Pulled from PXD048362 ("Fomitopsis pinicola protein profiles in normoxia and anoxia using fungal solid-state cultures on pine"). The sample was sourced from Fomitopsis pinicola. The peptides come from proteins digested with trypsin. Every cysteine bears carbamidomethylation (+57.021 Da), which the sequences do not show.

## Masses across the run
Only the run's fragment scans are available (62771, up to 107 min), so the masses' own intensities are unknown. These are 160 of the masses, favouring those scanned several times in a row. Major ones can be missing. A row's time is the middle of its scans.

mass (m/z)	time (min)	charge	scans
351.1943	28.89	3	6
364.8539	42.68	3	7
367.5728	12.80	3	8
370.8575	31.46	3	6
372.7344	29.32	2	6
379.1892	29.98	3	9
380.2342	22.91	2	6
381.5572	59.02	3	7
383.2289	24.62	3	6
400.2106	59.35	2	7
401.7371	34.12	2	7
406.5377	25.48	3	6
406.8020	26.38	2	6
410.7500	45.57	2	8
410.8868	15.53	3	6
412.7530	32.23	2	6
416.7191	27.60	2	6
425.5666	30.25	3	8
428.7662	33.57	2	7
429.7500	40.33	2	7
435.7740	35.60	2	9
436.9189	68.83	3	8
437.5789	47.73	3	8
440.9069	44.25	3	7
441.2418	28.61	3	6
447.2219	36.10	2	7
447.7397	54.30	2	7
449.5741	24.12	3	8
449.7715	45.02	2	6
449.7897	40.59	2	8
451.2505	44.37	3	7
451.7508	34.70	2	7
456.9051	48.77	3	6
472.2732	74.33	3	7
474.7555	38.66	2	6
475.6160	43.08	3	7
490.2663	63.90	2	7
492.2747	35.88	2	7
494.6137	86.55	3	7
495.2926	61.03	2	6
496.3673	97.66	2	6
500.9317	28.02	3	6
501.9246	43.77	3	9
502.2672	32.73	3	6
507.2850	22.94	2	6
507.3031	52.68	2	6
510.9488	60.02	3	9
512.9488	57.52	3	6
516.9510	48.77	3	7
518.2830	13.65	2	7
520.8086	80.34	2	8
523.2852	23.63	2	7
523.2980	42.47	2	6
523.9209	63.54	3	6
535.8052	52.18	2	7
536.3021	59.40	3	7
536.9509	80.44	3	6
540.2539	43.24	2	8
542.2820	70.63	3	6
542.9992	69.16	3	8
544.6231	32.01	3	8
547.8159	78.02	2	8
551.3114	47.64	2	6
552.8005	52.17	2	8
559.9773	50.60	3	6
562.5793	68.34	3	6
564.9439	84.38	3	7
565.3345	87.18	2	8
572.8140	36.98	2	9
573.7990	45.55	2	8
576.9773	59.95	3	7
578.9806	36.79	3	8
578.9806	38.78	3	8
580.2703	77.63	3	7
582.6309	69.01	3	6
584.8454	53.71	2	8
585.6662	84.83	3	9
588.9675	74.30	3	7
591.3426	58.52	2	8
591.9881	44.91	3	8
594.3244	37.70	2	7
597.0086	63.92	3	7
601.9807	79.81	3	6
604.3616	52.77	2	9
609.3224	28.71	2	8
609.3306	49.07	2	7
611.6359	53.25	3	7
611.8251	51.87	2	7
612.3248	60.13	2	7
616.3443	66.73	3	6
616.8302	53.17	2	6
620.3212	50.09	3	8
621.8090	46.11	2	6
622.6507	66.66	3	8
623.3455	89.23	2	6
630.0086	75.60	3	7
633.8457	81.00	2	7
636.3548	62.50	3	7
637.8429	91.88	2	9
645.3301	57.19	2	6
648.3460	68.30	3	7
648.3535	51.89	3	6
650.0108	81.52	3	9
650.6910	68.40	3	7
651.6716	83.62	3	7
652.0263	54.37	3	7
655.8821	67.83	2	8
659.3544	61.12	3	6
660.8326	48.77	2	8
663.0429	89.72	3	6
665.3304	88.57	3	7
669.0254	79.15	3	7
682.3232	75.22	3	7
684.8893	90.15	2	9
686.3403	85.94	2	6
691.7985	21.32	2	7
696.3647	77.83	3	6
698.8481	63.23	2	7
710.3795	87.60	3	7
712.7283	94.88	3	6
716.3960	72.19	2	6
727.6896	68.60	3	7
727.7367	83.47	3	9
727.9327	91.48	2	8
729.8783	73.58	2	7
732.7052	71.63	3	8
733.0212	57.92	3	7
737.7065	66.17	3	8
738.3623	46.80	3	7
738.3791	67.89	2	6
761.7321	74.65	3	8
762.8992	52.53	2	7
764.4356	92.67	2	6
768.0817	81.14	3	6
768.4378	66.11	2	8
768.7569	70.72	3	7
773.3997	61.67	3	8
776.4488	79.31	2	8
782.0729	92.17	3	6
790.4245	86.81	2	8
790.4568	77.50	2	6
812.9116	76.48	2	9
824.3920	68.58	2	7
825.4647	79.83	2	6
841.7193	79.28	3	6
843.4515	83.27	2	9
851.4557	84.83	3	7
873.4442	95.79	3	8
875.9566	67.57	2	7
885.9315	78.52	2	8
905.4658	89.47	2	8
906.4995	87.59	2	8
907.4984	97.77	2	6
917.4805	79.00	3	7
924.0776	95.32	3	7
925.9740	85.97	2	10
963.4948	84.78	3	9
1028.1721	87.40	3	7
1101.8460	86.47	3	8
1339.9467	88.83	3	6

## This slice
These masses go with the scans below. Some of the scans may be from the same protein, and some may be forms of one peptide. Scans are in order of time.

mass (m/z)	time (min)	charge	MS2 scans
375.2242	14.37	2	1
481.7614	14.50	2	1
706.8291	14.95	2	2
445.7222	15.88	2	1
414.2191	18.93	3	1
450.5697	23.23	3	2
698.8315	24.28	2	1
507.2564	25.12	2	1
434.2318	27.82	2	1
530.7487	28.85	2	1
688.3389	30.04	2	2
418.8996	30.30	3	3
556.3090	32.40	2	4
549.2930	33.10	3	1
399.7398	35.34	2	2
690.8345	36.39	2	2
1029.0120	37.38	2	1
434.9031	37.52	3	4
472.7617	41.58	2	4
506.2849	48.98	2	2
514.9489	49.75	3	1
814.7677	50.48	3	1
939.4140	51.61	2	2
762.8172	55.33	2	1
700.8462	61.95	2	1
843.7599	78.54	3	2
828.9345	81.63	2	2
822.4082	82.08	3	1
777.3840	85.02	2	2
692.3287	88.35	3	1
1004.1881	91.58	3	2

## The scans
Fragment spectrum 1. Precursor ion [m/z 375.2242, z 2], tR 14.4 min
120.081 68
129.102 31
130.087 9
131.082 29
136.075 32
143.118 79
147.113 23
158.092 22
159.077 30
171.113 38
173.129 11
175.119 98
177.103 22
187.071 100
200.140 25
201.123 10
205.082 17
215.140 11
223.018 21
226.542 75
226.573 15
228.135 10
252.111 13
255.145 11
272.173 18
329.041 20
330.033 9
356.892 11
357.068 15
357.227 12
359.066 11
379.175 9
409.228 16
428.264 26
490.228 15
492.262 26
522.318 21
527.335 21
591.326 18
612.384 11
Suggested sequence: HALGVPR
Estimated probability: 0.95
Protein: AB hydrolase-1 domain-containing protein (FOMPIDRAFT_44288, S8ELX9, Fomitopsis schrenkii)
Peak assignments: 158.092 (y1-NH3), 175.119 (y1), 255.145 (y2-NH3), 272.173 (y2), 428.264 (y4), 612.384 (y6)

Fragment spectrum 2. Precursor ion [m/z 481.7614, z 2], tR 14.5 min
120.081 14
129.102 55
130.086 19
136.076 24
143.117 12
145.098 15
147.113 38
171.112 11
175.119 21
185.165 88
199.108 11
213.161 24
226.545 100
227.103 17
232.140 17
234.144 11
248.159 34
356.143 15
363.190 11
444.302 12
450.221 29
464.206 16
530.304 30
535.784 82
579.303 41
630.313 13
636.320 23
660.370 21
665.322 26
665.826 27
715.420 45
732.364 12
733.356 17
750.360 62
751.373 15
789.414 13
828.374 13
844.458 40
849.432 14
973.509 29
Suggested sequence: LVNSVSDTK
Estimated probability: 0.99
Protein: a variant or close relative of UTP--glucose-1-phosphate uridylyltransferase (FOMPIDRAFT_1160135, S8EHB2, Fomitopsis schrenkii)
Peak assignments: 129.102 (y1-H2O), 130.086 (y1-NH3), 147.113 (y1), 185.165 (a2), 213.161 (b2), 248.159 (y2), 363.190 (y3), 450.221 (y4), 636.320 (y6), 732.364 (y7-H2O), 750.360 (y7), 849.432 (y8)

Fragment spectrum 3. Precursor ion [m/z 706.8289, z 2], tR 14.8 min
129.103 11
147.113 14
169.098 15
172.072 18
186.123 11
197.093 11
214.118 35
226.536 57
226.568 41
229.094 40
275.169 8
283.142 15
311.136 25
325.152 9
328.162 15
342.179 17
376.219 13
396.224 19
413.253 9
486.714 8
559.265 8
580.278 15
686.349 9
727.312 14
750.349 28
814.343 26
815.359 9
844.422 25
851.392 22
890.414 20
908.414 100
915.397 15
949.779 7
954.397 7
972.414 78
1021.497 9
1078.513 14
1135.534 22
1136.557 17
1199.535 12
Suggested sequence: VNGGLGTSM(+15.99)GM(+15.99)TGAK
Estimated probability: 0.99
Protein: UTP--glucose-1-phosphate uridylyltransferase (FOMPIDRAFT_1160135, S8EHB2, Fomitopsis schrenkii)
Peak assignments: 129.103 (y1-H2O), 147.113 (y1), 172.072 (NG internal), 186.123 (a2), 197.093 (b2-NH3), 214.118 (b2), 229.094 (NGG internal), 275.169 (y3), 311.136 (b4-NH3), 328.162 (b4), 342.179 (NGGL internal), 376.219 (y4), 486.714 (y10²⁺), 580.278 (y6), 686.349 (b8), 727.312 (y7), 750.349 (y8-CH4SO), 814.343 (y8), 851.392 (y9-CH4SO), 890.414 (b10), 908.414 (y10-CH4SO), 915.397 (y9), 954.397 (y10-H2O), 972.414 (y10), 1021.497 (y11-CH4SO), 1199.535 (y13)

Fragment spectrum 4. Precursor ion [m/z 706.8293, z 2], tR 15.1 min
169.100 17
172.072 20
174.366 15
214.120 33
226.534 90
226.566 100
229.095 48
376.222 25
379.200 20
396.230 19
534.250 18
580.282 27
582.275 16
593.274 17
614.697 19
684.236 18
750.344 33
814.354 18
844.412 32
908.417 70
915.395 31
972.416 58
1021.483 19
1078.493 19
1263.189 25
Same precursor as scan 3 and at about the same time. The peaks in common include that scan's b2, y4, y6, y8, y9 and y10.
Suggested sequence: VNGGLGTSM(+15.99)GM(+15.99)TGAK
Estimated probability: 0.90
Protein: UTP--glucose-1-phosphate uridylyltransferase (FOMPIDRAFT_1160135, S8EHB2, Fomitopsis schrenkii)
Peak assignments: 214.120 (b2), 229.095 (NGG internal), 376.222 (y4), 534.250 (y11-H2O²⁺), 580.282 (y6), 814.354 (y8), 908.417 (y10-CH4SO), 915.395 (y9), 972.416 (y10)

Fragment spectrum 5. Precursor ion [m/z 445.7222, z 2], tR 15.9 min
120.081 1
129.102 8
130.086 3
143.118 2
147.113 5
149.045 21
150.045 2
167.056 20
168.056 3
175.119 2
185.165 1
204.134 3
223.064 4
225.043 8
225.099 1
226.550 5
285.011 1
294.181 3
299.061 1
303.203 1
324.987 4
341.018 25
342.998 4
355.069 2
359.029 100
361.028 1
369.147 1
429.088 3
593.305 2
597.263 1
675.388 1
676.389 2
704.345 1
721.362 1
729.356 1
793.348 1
Suggested sequence: GSSHIDFK
Estimated probability: 0.90
Protein: UTP--glucose-1-phosphate uridylyltransferase (FOMPIDRAFT_1160135, S8EHB2, Fomitopsis schrenkii)
Peak assignments: 120.081 (imm(F)), 129.102 (y1-H2O), 130.086 (y1-NH3), 147.113 (y1), 294.181 (y2), 369.147 (b4), 597.263 (b6), 729.356 (y6-NH3)

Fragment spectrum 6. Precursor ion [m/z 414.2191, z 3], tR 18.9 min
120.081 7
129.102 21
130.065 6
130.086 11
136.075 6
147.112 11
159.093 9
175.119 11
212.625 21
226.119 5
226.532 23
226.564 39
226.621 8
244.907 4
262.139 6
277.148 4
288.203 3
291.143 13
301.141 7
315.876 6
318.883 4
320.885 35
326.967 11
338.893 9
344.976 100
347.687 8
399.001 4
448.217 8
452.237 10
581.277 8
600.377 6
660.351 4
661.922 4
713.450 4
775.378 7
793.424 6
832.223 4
Suggested sequence: ARSHELVWDK
Estimated probability: 0.99
Protein: UTP--glucose-1-phosphate uridylyltransferase (FOMPIDRAFT_1160135, S8EHB2, Fomitopsis schrenkii)
Peak assignments: 129.102 (y1-H2O), 130.086 (y1-NH3), 147.112 (y1), 159.093 (imm(W)), 226.621 (b4²⁺), 262.139 (y2), 291.143 (b5²⁺), 347.687 (b6²⁺), 448.217 (y3), 452.237 (b4), 581.277 (b5), 793.424 (b7)

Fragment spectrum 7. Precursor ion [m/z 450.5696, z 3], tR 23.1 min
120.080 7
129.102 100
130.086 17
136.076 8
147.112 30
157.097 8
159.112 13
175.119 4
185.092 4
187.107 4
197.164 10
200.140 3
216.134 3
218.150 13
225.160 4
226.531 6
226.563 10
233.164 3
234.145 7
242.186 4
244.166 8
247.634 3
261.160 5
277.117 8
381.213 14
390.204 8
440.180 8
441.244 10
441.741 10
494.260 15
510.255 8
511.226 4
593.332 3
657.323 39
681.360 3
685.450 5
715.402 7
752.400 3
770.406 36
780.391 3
Suggested sequence: SPSEDKIVPYSK
Estimated probability: 0.90
Protein: UTP--glucose-1-phosphate uridylyltransferase (FOMPIDRAFT_1160135, S8EHB2, Fomitopsis schrenkii)
Peak assignments: 129.102 (y1-H2O), 130.086 (y1-NH3), 136.076 (imm(Y)), 147.112 (y1), 157.097 (a2), 185.092 (b2), 216.134 (y2-H2O), 234.145 (y2), 247.634 (y4²⁺), 494.260 (y4), 593.332 (y5)

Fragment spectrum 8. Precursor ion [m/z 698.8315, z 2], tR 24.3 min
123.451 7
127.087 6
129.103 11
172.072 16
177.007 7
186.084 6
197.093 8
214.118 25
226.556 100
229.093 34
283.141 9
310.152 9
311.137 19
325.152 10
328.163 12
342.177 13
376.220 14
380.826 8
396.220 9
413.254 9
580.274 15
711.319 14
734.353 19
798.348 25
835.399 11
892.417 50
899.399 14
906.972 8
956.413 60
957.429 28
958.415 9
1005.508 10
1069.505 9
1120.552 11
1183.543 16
Compared with scan 3, the neutral mass is about 15.99 Da lighter. Shared peaks include scan 3's b2, b4, y4 and y6. Moved by the same mass: that scan's y7 to 711.319, y8 to 798.348, y9 to 899.399, y10 to 956.413, y13 to 1183.543.
Suggested sequence: VNGGLGTSMGM(+15.99)TGAK
Estimated probability: 0.95
Protein: UTP--glucose-1-phosphate uridylyltransferase (FOMPIDRAFT_1160135, S8EHB2, Fomitopsis schrenkii)
Peak assignments: 129.103 (y1-H2O), 197.093 (b2-NH3), 214.118 (b2), 229.093 (NGG internal), 310.152 (b4-H2O), 311.137 (b4-NH3), 328.163 (b4), 342.177 (NGGL internal), 376.220 (y4), 580.274 (y6), 711.319 (y7), 734.353 (y8-CH4SO), 798.348 (y8), 835.399 (y9-CH4SO), 892.417 (y10-CH4SO), 899.399 (y9), 956.413 (y10), 1005.508 (y11-CH4SO), 1069.505 (y11), 1183.543 (y13)

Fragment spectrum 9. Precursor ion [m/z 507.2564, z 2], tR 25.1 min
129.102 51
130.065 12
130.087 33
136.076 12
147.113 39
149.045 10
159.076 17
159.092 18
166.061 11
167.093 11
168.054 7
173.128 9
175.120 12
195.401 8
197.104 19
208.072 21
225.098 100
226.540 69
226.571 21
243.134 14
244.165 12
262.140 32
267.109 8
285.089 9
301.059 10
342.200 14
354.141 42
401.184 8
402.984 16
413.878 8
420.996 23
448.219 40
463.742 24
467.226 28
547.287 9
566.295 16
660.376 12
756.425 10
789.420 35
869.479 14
Against scan 6, this peptide measures about 227.14 Da lighter. Shared peaks include that scan's y1, y2 and y3. Shifted by that mass: scan 6's b4 to 225.098 (b2 here), b5 to 354.141 (b3 here), b7 to 566.295 (b5 here).
Suggested sequence: SHELVWDK
Estimated probability: 0.99
Protein: UTP--glucose-1-phosphate uridylyltransferase (FOMPIDRAFT_1160135, S8EHB2, Fomitopsis schrenkii)
Peak assignments: 129.102 (y1-H2O), 130.087 (y1-NH3), 147.113 (y1), 159.092 (imm(W)), 197.104 (a2), 225.098 (b2), 243.134 (EL internal), 262.140 (y2), 267.109 (HE internal), 342.200 (ELV internal), 354.141 (b3), 401.184 (VWD internal), 448.219 (y3), 463.742 (y7²⁺), 467.226 (b4), 547.287 (y4), 566.295 (b5), 660.376 (y5), 789.420 (y6)

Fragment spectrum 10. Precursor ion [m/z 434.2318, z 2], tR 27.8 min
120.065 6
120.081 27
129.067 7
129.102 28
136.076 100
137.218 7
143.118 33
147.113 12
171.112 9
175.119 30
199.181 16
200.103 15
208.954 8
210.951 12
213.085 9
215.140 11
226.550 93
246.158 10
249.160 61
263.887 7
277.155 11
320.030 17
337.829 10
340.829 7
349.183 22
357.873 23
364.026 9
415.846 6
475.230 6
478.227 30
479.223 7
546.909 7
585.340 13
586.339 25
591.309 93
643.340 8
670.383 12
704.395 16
Suggested sequence: YLLESSR
Estimated probability: 0.90
Protein: Glutathione synthetase (FOMPIDRAFT_1062658, S8F109, Fomitopsis schrenkii)
Peak assignments: 136.076 (imm(Y)), 175.119 (y1), 249.160 (a2), 277.155 (b2), 349.183 (y3), 478.227 (y4), 591.309 (y5), 704.395 (y6)

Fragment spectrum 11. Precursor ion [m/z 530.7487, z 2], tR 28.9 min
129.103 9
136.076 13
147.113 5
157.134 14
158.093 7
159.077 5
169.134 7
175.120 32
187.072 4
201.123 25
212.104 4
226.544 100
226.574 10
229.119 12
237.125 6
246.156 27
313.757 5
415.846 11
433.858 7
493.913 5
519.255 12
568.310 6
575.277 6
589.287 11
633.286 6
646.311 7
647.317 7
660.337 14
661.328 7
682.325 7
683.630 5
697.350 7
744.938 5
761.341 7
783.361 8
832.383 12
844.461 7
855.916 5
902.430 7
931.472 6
Suggested sequence: DLADAGVEDR
Estimated probability: 0.90
Protein: Uncharacterized protein (FOMPIDRAFT_1021769, S8G2F5, Fomitopsis schrenkii)
Peak assignments: 158.093 (y1-NH3), 175.120 (y1), 201.123 (a2), 229.119 (b2), 575.277 (y5), 646.311 (y6), 761.341 (y7), 832.383 (y8)

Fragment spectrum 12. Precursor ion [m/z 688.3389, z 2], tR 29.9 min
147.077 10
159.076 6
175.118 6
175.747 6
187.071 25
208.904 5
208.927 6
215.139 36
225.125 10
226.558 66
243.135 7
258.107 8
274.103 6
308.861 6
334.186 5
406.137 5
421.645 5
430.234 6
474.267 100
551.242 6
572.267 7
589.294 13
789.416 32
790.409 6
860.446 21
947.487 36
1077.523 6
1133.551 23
Suggested sequence: ELGESATVDPTTR
Estimated probability: 0.99
Protein: Glutathione synthetase (FOMPIDRAFT_1062658, S8F109, Fomitopsis schrenkii)
Peak assignments: 159.076 (SA internal), 175.118 (y1), 187.071 (GE internal), 215.139 (a2), 225.125 (b2-H2O), 243.135 (b2), 274.103 (GES internal), 474.267 (y4), 572.267 (y5-NH3), 589.294 (y5), 789.416 (y7), 860.446 (y8), 947.487 (y9), 1133.551 (y11)

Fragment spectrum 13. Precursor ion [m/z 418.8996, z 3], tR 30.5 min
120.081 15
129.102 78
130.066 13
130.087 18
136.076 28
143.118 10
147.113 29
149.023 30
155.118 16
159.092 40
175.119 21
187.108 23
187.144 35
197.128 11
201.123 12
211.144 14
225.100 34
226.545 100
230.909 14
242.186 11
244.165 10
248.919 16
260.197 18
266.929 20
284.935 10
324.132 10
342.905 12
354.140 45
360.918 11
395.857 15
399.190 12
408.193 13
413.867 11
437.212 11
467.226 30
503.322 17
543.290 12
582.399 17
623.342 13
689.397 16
Compared with scan 9, the neutral mass is about 241.18 Da heavier. The peaks in common include that scan's b2, b3, b4 and y1. Shifted by that mass: scan 9's y2 to 503.322 (y4 here), y3 to 689.397 (y5 here).
Suggested sequence: SHELVWDKIK
Estimated probability: 0.99
Protein: UTP--glucose-1-phosphate uridylyltransferase (FOMPIDRAFT_1160135, S8EHB2, Fomitopsis schrenkii)
Peak assignments: 129.102 (y1-H2O), 130.087 (y1-NH3), 147.113 (y1), 159.092 (imm(W)), 225.100 (b2), 242.186 (y2-H2O), 260.197 (y2), 354.140 (b3), 467.226 (b4), 503.322 (y4), 543.290 (WDKI internal), 689.397 (y5)

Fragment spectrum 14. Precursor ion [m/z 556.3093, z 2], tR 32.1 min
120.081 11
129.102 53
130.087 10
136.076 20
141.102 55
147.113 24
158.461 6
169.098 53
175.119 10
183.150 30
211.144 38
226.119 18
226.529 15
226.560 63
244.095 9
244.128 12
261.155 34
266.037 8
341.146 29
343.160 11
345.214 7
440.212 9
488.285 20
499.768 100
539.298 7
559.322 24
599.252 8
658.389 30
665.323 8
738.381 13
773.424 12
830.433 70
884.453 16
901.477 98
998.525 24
Suggested sequence: LPAGDVANLNK
Estimated probability: 0.99
Protein: UTP--glucose-1-phosphate uridylyltransferase (FOMPIDRAFT_1160135, S8EHB2, Fomitopsis schrenkii)
Peak assignments: 129.102 (y1-H2O), 130.087 (y1-NH3), 141.102 (PA-CO internal), 147.113 (y1), 169.098 (PA internal), 183.150 (a2), 211.144 (b2), 226.119 (PAG internal), 244.095 (AGD internal), 244.128 (y2-NH3), 261.155 (y2), 341.146 (PAGD internal), 343.160 (AGDV internal), 440.212 (PAGDV internal), 488.285 (y4), 499.768 (y10²⁺), 559.322 (y5), 658.389 (y6), 738.381 (b8), 773.424 (y7), 830.433 (y8), 884.453 (y9-NH3), 901.477 (y9), 998.525 (y10)

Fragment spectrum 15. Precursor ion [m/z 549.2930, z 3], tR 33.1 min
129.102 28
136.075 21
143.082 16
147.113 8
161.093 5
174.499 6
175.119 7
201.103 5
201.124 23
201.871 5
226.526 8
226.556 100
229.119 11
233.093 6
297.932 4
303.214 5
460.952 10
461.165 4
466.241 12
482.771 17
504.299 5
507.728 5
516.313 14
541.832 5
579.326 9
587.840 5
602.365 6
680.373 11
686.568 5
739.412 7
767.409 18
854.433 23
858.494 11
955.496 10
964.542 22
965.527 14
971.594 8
Suggested sequence: VEENPLPQHVASVAR
Estimated probability: 0.90
Protein: AB hydrolase-1 domain-containing protein (FOMPIDRAFT_44288, S8ELX9, Fomitopsis schrenkii)
Peak assignments: 175.119 (y1), 201.124 (a2), 229.119 (b2), 482.771 (y9²⁺), 579.326 (y11-NH3²⁺), 587.840 (y11²⁺), 602.365 (y6), 964.542 (y9)
Probable co-eluting peptide: AATSSTLSFGR, charge 2, m/z 549.28; its peaks: 143.082 (b2), 466.241 (y4), 680.373 (y6), 767.409 (y7), 854.433 (y8)

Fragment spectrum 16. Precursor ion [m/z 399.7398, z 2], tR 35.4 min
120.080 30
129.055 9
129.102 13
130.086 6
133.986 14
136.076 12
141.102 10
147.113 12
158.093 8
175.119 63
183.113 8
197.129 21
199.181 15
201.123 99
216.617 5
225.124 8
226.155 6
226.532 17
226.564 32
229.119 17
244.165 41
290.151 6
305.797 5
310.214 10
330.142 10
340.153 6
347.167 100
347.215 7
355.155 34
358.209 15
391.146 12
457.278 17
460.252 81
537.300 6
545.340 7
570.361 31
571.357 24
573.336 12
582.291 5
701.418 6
Suggested sequence: DLLVNPK
Estimated probability: 0.50
Next best: DIIVNPK - 0.50
Protein: a variant or close relative of UTP--glucose-1-phosphate uridylyltransferase (FOMPIDRAFT_1160135, S8EHB2, Fomitopsis schrenkii)
Peak assignments (top candidate): 129.102 (y1-H2O), 130.086 (y1-NH3), 147.113 (y1), 201.123 (a2), 226.155 (y2-H2O), 229.119 (b2), 244.165 (y2), 358.209 (y3), 457.278 (y4), 537.300 (b5-H2O), 570.361 (y5)

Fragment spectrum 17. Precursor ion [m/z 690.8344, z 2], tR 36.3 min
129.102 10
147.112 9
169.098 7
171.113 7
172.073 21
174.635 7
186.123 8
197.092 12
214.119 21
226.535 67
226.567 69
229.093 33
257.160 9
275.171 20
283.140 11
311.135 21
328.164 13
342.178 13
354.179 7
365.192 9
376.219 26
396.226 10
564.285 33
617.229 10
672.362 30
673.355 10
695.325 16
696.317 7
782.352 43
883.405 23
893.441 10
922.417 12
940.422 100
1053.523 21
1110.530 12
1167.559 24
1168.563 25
Compared with scan 8, the neutral mass is about 15.99 Da lighter. Recurring here: scan 8's b2, b4 and y4. Shifted by that mass: that scan's y6 to 564.285, y7 to 695.325, y8 to 782.352, y9 to 883.405, y10 to 940.422.
Suggested sequence: VNGGLGTSMGMTGAK
Estimated probability: 0.99
Protein: UTP--glucose-1-phosphate uridylyltransferase (FOMPIDRAFT_1160135, S8EHB2, Fomitopsis schrenkii)
Peak assignments: 129.102 (y1-H2O), 147.112 (y1), 171.113 (GL internal), 172.073 (NG internal), 186.123 (a2), 197.092 (b2-NH3), 214.119 (b2), 229.093 (NGG internal), 257.160 (y3-H2O), 275.171 (y3), 311.135 (b4-NH3), 328.164 (b4), 342.178 (NGGL internal), 376.219 (y4), 564.285 (y6), 695.325 (y7), 782.352 (y8), 883.405 (y9), 922.417 (y10-H2O), 940.422 (y10), 1053.523 (y11), 1110.530 (y12), 1167.559 (y13), 1168.563 (y13 isotope)

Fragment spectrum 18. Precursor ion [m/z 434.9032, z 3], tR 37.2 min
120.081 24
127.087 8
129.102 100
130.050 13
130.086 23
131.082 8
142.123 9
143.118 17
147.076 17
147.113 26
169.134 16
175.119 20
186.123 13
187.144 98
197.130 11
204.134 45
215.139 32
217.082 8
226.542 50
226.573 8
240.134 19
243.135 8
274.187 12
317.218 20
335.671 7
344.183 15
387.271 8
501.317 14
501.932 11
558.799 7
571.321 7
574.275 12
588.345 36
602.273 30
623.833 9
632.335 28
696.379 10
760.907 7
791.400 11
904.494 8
Suggested sequence: AMRNELSNLVR
Estimated probability: 0.99
Protein: UTP--glucose-1-phosphate uridylyltransferase (FOMPIDRAFT_1160135, S8EHB2, Fomitopsis schrenkii)
Peak assignments: 175.119 (y1), 274.187 (y2), 387.271 (y3), 501.317 (y4), 571.321 (y5-NH3), 574.275 (a5), 588.345 (y5), 602.273 (b5)

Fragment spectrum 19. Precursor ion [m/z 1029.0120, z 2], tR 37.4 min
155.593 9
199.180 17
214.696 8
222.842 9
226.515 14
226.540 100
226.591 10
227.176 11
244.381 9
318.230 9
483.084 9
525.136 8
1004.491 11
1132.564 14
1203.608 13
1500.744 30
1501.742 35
Suggested sequence: LIDSQPEAAGAASGAAGTDGAVK
Estimated probability: 0.60
Next best: another sequence or form - 0.40
Protein: Rab-type small GTP-binding protein (FOMPIDRAFT_1024774, S8F8R3, Fomitopsis schrenkii), if the peptide is right
Peak assignments: 199.180 (a2), 227.176 (b2), 1004.491 (y12), 1132.564 (y14), 1203.608 (y15), 1500.744 (y18), 1501.742 (y18 isotope)

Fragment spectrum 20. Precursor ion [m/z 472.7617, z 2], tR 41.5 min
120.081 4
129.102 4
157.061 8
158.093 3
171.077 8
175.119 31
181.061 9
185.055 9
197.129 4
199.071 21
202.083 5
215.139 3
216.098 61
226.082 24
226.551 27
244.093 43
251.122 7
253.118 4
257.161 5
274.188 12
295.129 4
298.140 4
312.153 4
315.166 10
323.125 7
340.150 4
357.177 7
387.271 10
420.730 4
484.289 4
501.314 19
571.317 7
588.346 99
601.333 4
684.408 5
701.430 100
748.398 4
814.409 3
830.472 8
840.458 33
Compared with scan 18, this peptide measures about 358.18 Da lighter. Shared peaks include scan 18's y1, y2, y3, y4 and y5. Moved by the same mass: that scan's b5 to 244.093 (b2 here).
Suggested sequence: NELSNLVR
Estimated probability: 0.99
Protein: UTP--glucose-1-phosphate uridylyltransferase (FOMPIDRAFT_1160135, S8EHB2, Fomitopsis schrenkii)
Peak assignments: 158.093 (y1-NH3), 175.119 (y1), 202.083 (SN internal), 216.098 (a2), 226.082 (b2-H2O), 244.093 (b2), 257.161 (y2-NH3), 274.188 (y2), 315.166 (LSN internal), 340.150 (b3-NH3), 357.177 (b3), 387.271 (y3), 484.289 (y4-NH3), 501.314 (y4), 571.317 (y5-NH3), 588.346 (y5), 684.408 (y6-NH3), 701.430 (y6), 830.472 (y7)

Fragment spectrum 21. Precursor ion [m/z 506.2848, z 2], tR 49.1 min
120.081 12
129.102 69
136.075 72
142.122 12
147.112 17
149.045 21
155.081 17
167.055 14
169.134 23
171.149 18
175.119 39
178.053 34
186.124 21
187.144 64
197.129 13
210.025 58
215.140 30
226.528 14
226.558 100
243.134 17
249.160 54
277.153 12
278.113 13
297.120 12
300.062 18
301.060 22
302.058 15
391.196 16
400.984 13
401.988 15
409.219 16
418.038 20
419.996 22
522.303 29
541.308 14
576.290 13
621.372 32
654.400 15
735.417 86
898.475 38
Suggested sequence: IYNVLYAR
Estimated probability: 0.99
Protein: Glutathione synthetase (FOMPIDRAFT_1062658, S8F109, Fomitopsis schrenkii)
Peak assignments: 136.075 (imm(Y)), 175.119 (y1), 249.160 (a2), 277.153 (b2), 391.196 (b3), 409.219 (y3), 522.303 (y4), 621.372 (y5), 735.417 (y6), 898.475 (y7)

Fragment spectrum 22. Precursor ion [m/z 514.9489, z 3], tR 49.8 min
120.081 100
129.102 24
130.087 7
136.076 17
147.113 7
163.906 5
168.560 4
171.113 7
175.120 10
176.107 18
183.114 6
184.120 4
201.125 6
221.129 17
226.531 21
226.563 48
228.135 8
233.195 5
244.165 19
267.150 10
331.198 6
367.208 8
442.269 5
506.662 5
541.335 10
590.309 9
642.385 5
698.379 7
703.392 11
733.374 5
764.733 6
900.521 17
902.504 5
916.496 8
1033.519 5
Suggested sequence: FTGSLHPVYPLSPK
Estimated probability: 0.90
Protein: Methionine aminopeptidase (FOMPIDRAFT_1026862, S8ESV3, Fomitopsis schrenkii)
Peak assignments: 120.081 (imm(F)), 129.102 (y1-H2O), 130.087 (y1-NH3), 136.076 (imm(Y)), 147.113 (y1), 183.114 (SL-H2O internal), 201.125 (SL internal), 221.129 (a2), 244.165 (y2), 331.198 (y3), 541.335 (y5), 698.379 (y13²⁺), 900.521 (y8)

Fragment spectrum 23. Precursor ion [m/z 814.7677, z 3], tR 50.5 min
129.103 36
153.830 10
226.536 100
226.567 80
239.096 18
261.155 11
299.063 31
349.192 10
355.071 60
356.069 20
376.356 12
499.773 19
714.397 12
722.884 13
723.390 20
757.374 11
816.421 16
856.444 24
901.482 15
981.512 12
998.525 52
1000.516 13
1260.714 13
Relative to scan 14, this peptide measures about 1330.68 Da heavier. The peaks in common include that scan's y2, y9, y10 and y10²⁺.
Suggested sequence: SPSEDKIVPYSKLPAGDVANLNK
Estimated probability: 0.60
Next best: another sequence or form - 0.40
Protein: UTP--glucose-1-phosphate uridylyltransferase (FOMPIDRAFT_1160135, S8EHB2, Fomitopsis schrenkii), if the peptide is right
Peak assignments: 129.103 (y1-H2O), 261.155 (y2), 499.773 (y10²⁺), 722.884 (b13²⁺), 723.390 (b13²⁺ isotope), 757.374 (b7), 856.444 (b8), 901.482 (y9), 981.512 (y10-NH3), 998.525 (y10)

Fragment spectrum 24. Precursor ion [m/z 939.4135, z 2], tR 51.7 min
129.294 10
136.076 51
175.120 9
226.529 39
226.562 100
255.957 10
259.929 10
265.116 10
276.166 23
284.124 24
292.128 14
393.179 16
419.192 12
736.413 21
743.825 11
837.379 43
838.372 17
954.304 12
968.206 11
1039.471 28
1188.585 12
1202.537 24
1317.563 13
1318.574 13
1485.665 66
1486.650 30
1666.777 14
Suggested sequence: AGYTPADYTTPADYDTR
Estimated probability: 0.99
Protein: Glutathione synthetase (FOMPIDRAFT_1062658, S8F109, Fomitopsis schrenkii)
Peak assignments: 136.076 (imm(Y)), 175.120 (y1), 276.166 (y2), 284.124 (PAD internal), 292.128 (b3), 393.179 (b4), 419.192 (GYTP internal), 837.379 (y7), 1039.471 (y9), 1202.537 (y10), 1317.563 (y11), 1318.574 (y11 isotope), 1485.665 (y13)

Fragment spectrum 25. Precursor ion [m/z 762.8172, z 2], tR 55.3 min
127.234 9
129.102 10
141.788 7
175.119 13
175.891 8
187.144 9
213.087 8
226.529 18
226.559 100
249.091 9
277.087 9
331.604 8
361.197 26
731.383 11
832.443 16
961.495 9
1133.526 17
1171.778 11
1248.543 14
Suggested sequence: M(+15.99)EDGDEAALTDWR
Estimated probability: 0.90
Protein: arginine--tRNA ligase (DAEQUDRAFT_725965, A0A165QVC7, Daedalea quercina)
Peak assignments: 175.119 (y1), 213.087 (b2-CH4SO), 249.091 (a2), 277.087 (b2), 361.197 (y2), 832.443 (y7), 1133.526 (y10), 1248.543 (y11)

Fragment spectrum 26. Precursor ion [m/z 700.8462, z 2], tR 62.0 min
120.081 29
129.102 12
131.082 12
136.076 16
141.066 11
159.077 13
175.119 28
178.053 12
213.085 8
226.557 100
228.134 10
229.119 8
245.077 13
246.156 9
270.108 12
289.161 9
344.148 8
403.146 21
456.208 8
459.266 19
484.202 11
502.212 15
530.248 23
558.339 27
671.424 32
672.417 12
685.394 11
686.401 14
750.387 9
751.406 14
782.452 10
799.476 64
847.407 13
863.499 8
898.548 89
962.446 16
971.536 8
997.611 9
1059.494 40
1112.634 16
Suggested sequence: IDIPDGCVLENR
Estimated probability: 0.99
Protein: a variant or close relative of UTP--glucose-1-phosphate uridylyltransferase (FOMPIDRAFT_1160135, S8EHB2, Fomitopsis schrenkii)
Peak assignments: 175.119 (y1), 229.119 (b2), 289.161 (y2), 530.248 (y9²⁺), 847.407 (y7), 962.446 (y8), 1059.494 (y9)

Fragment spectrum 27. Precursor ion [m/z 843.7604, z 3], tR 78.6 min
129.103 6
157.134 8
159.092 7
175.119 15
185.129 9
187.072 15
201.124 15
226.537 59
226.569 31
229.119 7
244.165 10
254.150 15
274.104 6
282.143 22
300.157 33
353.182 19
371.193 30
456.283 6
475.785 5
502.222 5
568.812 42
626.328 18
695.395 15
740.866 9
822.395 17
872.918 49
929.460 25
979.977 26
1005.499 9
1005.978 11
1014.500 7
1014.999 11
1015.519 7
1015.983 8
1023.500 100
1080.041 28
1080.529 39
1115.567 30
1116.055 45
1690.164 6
Suggested sequence: EGIAISTITYNDDGEVRPIFYR
Estimated probability: 0.99
Protein: Amine oxidase (DAEQUDRAFT_730213, A0A165N4L5, Daedalea quercina)
Peak assignments: 157.134 (IA-CO internal), 175.119 (y1), 185.129 (IA internal), 187.072 (b2), 201.124 (IS internal), 229.119 (EV internal), 282.143 (b3-H2O), 300.157 (b3), 353.182 (b4-H2O), 371.193 (b4), 475.785 (y7²⁺), 568.812 (y9²⁺), 626.328 (y10²⁺), 740.866 (y12²⁺), 822.395 (y13²⁺), 872.918 (y14²⁺), 929.460 (y15²⁺), 979.977 (y16²⁺), 1014.500 (b19-NH3²⁺), 1014.999 (b19-NH3²⁺ isotope), 1023.500 (y17²⁺), 1080.041 (y18²⁺), 1115.567 (y19²⁺)

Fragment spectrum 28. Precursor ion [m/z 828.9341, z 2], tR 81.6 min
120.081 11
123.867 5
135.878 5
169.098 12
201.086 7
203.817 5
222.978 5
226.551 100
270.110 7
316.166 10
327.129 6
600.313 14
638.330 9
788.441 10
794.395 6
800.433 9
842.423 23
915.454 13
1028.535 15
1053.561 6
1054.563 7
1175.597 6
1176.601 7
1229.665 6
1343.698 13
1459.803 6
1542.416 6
Suggested sequence: EAIPAFLDSLPAQER
Estimated probability: 0.99
Protein: Glutathione synthetase (FOMPIDRAFT_1062658, S8F109, Fomitopsis schrenkii)
Peak assignments: 120.081 (imm(F)), 201.086 (b2), 316.166 (PAF internal), 600.313 (y5), 800.433 (y7), 915.454 (y8), 1028.535 (y9), 1175.597 (y10), 1176.601 (y10 isotope), 1343.698 (y12)

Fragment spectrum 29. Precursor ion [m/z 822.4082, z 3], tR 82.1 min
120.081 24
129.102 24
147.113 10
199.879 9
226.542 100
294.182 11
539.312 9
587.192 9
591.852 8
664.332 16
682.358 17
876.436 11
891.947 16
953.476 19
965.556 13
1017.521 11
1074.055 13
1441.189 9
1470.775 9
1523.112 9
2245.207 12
Suggested sequence: QPLLDDPNINKDGTFNPFGSFK with an M+1 precursor
Estimated probability: 0.60
Next best: another sequence or form - 0.40
Protein: Methionine aminopeptidase (FOMPIDRAFT_1026862, S8ESV3, Fomitopsis schrenkii), if the peptide is right
Peak assignments: 120.081 (imm(F)), 129.102 (y1-H2O), 147.113 (y1), 294.182 (y2), 664.332 (b6-H2O), 682.358 (y6), 891.947 (b16²⁺)

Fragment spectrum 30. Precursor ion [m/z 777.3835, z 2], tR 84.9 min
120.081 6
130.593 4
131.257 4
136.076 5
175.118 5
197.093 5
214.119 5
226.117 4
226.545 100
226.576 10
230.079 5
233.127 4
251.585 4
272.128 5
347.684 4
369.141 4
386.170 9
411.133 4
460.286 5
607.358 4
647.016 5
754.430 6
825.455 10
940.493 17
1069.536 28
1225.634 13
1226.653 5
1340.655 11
Suggested sequence: VNDGVEDAFFTLAR
Estimated probability: 0.99
Protein: Rab-type small GTP-binding protein (FOMPIDRAFT_1024774, S8F8R3, Fomitopsis schrenkii)
Peak assignments: 120.081 (imm(F)), 175.118 (y1), 197.093 (b2-NH3), 214.119 (b2), 230.079 (ND internal), 369.141 (b4-NH3), 386.170 (b4), 460.286 (y4), 607.358 (y5), 754.430 (y6), 825.455 (y7), 940.493 (y8), 1069.536 (y9), 1225.634 (y11), 1340.655 (y12)

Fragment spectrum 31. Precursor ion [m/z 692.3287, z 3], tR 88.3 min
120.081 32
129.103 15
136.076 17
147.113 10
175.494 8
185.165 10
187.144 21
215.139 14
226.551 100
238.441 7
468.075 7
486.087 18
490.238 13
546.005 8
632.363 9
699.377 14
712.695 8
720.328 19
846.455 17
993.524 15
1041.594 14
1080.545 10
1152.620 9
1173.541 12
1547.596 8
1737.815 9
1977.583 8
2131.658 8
Suggested sequence: RAFDTEM(+15.99)QSFFYLFTR
Estimated probability: 0.90
Protein: UTP--glucose-1-phosphate uridylyltransferase (FOMPIDRAFT_1160135, S8EHB2, Fomitopsis schrenkii)
Peak assignments: 120.081 (imm(F)), 136.076 (imm(Y)), 490.238 (b4), 699.377 (y5), 720.328 (b6), 1080.545 (y8)

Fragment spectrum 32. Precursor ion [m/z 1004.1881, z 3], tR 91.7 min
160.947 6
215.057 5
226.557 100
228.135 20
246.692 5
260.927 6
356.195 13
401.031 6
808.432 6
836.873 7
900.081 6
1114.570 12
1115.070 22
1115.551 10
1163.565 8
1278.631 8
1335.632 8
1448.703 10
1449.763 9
Suggested sequence: VQQVLTNPGVLEHFLGDTSSSAEIAELR
Estimated probability: 0.60
Next best: another sequence or form - 0.40
Protein: Glutathione synthetase (FOMPIDRAFT_1062658, S8F109, Fomitopsis schrenkii), if the peptide is right
Peak assignments: 228.135 (b2), 356.195 (b3), 1114.570 (y21²⁺), 1115.070 (y21²⁺ isotope), 1278.631 (y12), 1335.632 (y13), 1448.703 (y14)

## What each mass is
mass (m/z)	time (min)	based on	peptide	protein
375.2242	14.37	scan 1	HALGVPR	AB hydrolase-1 domain-containing protein (S8ELX9)
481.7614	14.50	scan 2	LVNSVSDTK	a variant or close relative of UTP--glucose-1-phosphate uridylyltransferase (S8EHB2)
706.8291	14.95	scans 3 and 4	VNGGLGTSM(+15.99)GM(+15.99)TGAK	UTP--glucose-1-phosphate uridylyltransferase (S8EHB2)
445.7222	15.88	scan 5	GSSHIDFK	UTP--glucose-1-phosphate uridylyltransferase (S8EHB2)
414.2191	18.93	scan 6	ARSHELVWDK	UTP--glucose-1-phosphate uridylyltransferase (S8EHB2)
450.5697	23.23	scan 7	SPSEDKIVPYSK	UTP--glucose-1-phosphate uridylyltransferase (S8EHB2)
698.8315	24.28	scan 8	VNGGLGTSMGM(+15.99)TGAK	UTP--glucose-1-phosphate uridylyltransferase (S8EHB2)
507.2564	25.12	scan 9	SHELVWDK	UTP--glucose-1-phosphate uridylyltransferase (S8EHB2)
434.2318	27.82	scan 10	YLLESSR	Glutathione synthetase (S8F109)
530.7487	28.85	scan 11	DLADAGVEDR	Uncharacterized protein (S8G2F5)
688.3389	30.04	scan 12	ELGESATVDPTTR	Glutathione synthetase (S8F109)
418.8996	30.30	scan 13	SHELVWDKIK	UTP--glucose-1-phosphate uridylyltransferase (S8EHB2)
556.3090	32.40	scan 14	LPAGDVANLNK	UTP--glucose-1-phosphate uridylyltransferase (S8EHB2)
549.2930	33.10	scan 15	VEENPLPQHVASVAR	AB hydrolase-1 domain-containing protein (S8ELX9)
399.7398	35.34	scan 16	DLLVNPK (I or L uncertain)	a variant or close relative of UTP--glucose-1-phosphate uridylyltransferase (S8EHB2)
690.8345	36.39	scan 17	VNGGLGTSMGMTGAK	UTP--glucose-1-phosphate uridylyltransferase (S8EHB2)
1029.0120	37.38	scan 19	LIDSQPEAAGAASGAAGTDGAVK (uncertain)	Rab-type small GTP-binding protein (S8F8R3), if the peptide is right
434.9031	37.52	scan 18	AMRNELSNLVR	UTP--glucose-1-phosphate uridylyltransferase (S8EHB2)
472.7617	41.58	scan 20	NELSNLVR	UTP--glucose-1-phosphate uridylyltransferase (S8EHB2)
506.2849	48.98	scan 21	IYNVLYAR	Glutathione synthetase (S8F109)
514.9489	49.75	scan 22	FTGSLHPVYPLSPK	Methionine aminopeptidase (S8ESV3)
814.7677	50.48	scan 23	SPSEDKIVPYSKLPAGDVANLNK (uncertain)	UTP--glucose-1-phosphate uridylyltransferase (S8EHB2), if the peptide is right
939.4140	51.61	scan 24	AGYTPADYTTPADYDTR	Glutathione synthetase (S8F109)
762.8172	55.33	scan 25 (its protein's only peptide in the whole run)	M(+15.99)EDGDEAALTDWR	arginine--tRNA ligase (A0A165QVC7) (rests on one peptide)
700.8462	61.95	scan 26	IDIPDGCVLENR	a variant or close relative of UTP--glucose-1-phosphate uridylyltransferase (S8EHB2)
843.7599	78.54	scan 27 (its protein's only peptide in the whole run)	EGIAISTITYNDDGEVRPIFYR	Amine oxidase (A0A165N4L5) (rests on one peptide)
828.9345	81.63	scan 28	EAIPAFLDSLPAQER	Glutathione synthetase (S8F109)
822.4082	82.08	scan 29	QPLLDDPNINKDGTFNPFGSFK with an M+1 precursor (uncertain)	Methionine aminopeptidase (S8ESV3), if the peptide is right
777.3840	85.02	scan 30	VNDGVEDAFFTLAR	Rab-type small GTP-binding protein (S8F8R3)
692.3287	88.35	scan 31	RAFDTEM(+15.99)QSFFYLFTR	UTP--glucose-1-phosphate uridylyltransferase (S8EHB2)
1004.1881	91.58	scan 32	VQQVLTNPGVLEHFLGDTSSSAEIAELR (uncertain)	Glutathione synthetase (S8F109), if the peptide is right

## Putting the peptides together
- Scans 1 and 15: 2 peptides of AB hydrolase-1 domain-containing protein (FOMPIDRAFT_44288, S8ELX9, Fomitopsis schrenkii). These scans cover residues 173-179 and 237-251 of its 362 residues.
- Scans 2, 3, 4, 5, 6, 7, 8, 9, 13, 14, 16, 17, 18, 20, 26 and 31: 13 peptides of UTP--glucose-1-phosphate uridylyltransferase (FOMPIDRAFT_1160135, S8EHB2, Fomitopsis schrenkii) or of its close relatives. Scan 23 may belong here too.
- Scans 10, 12, 21, 24 and 28: 5 peptides of Glutathione synthetase (FOMPIDRAFT_1062658, S8F109, Fomitopsis schrenkii). These scans cover residues 76-83, 256-268, 295-318 and 403-417 of its 506 residues. Scan 32 may belong here too.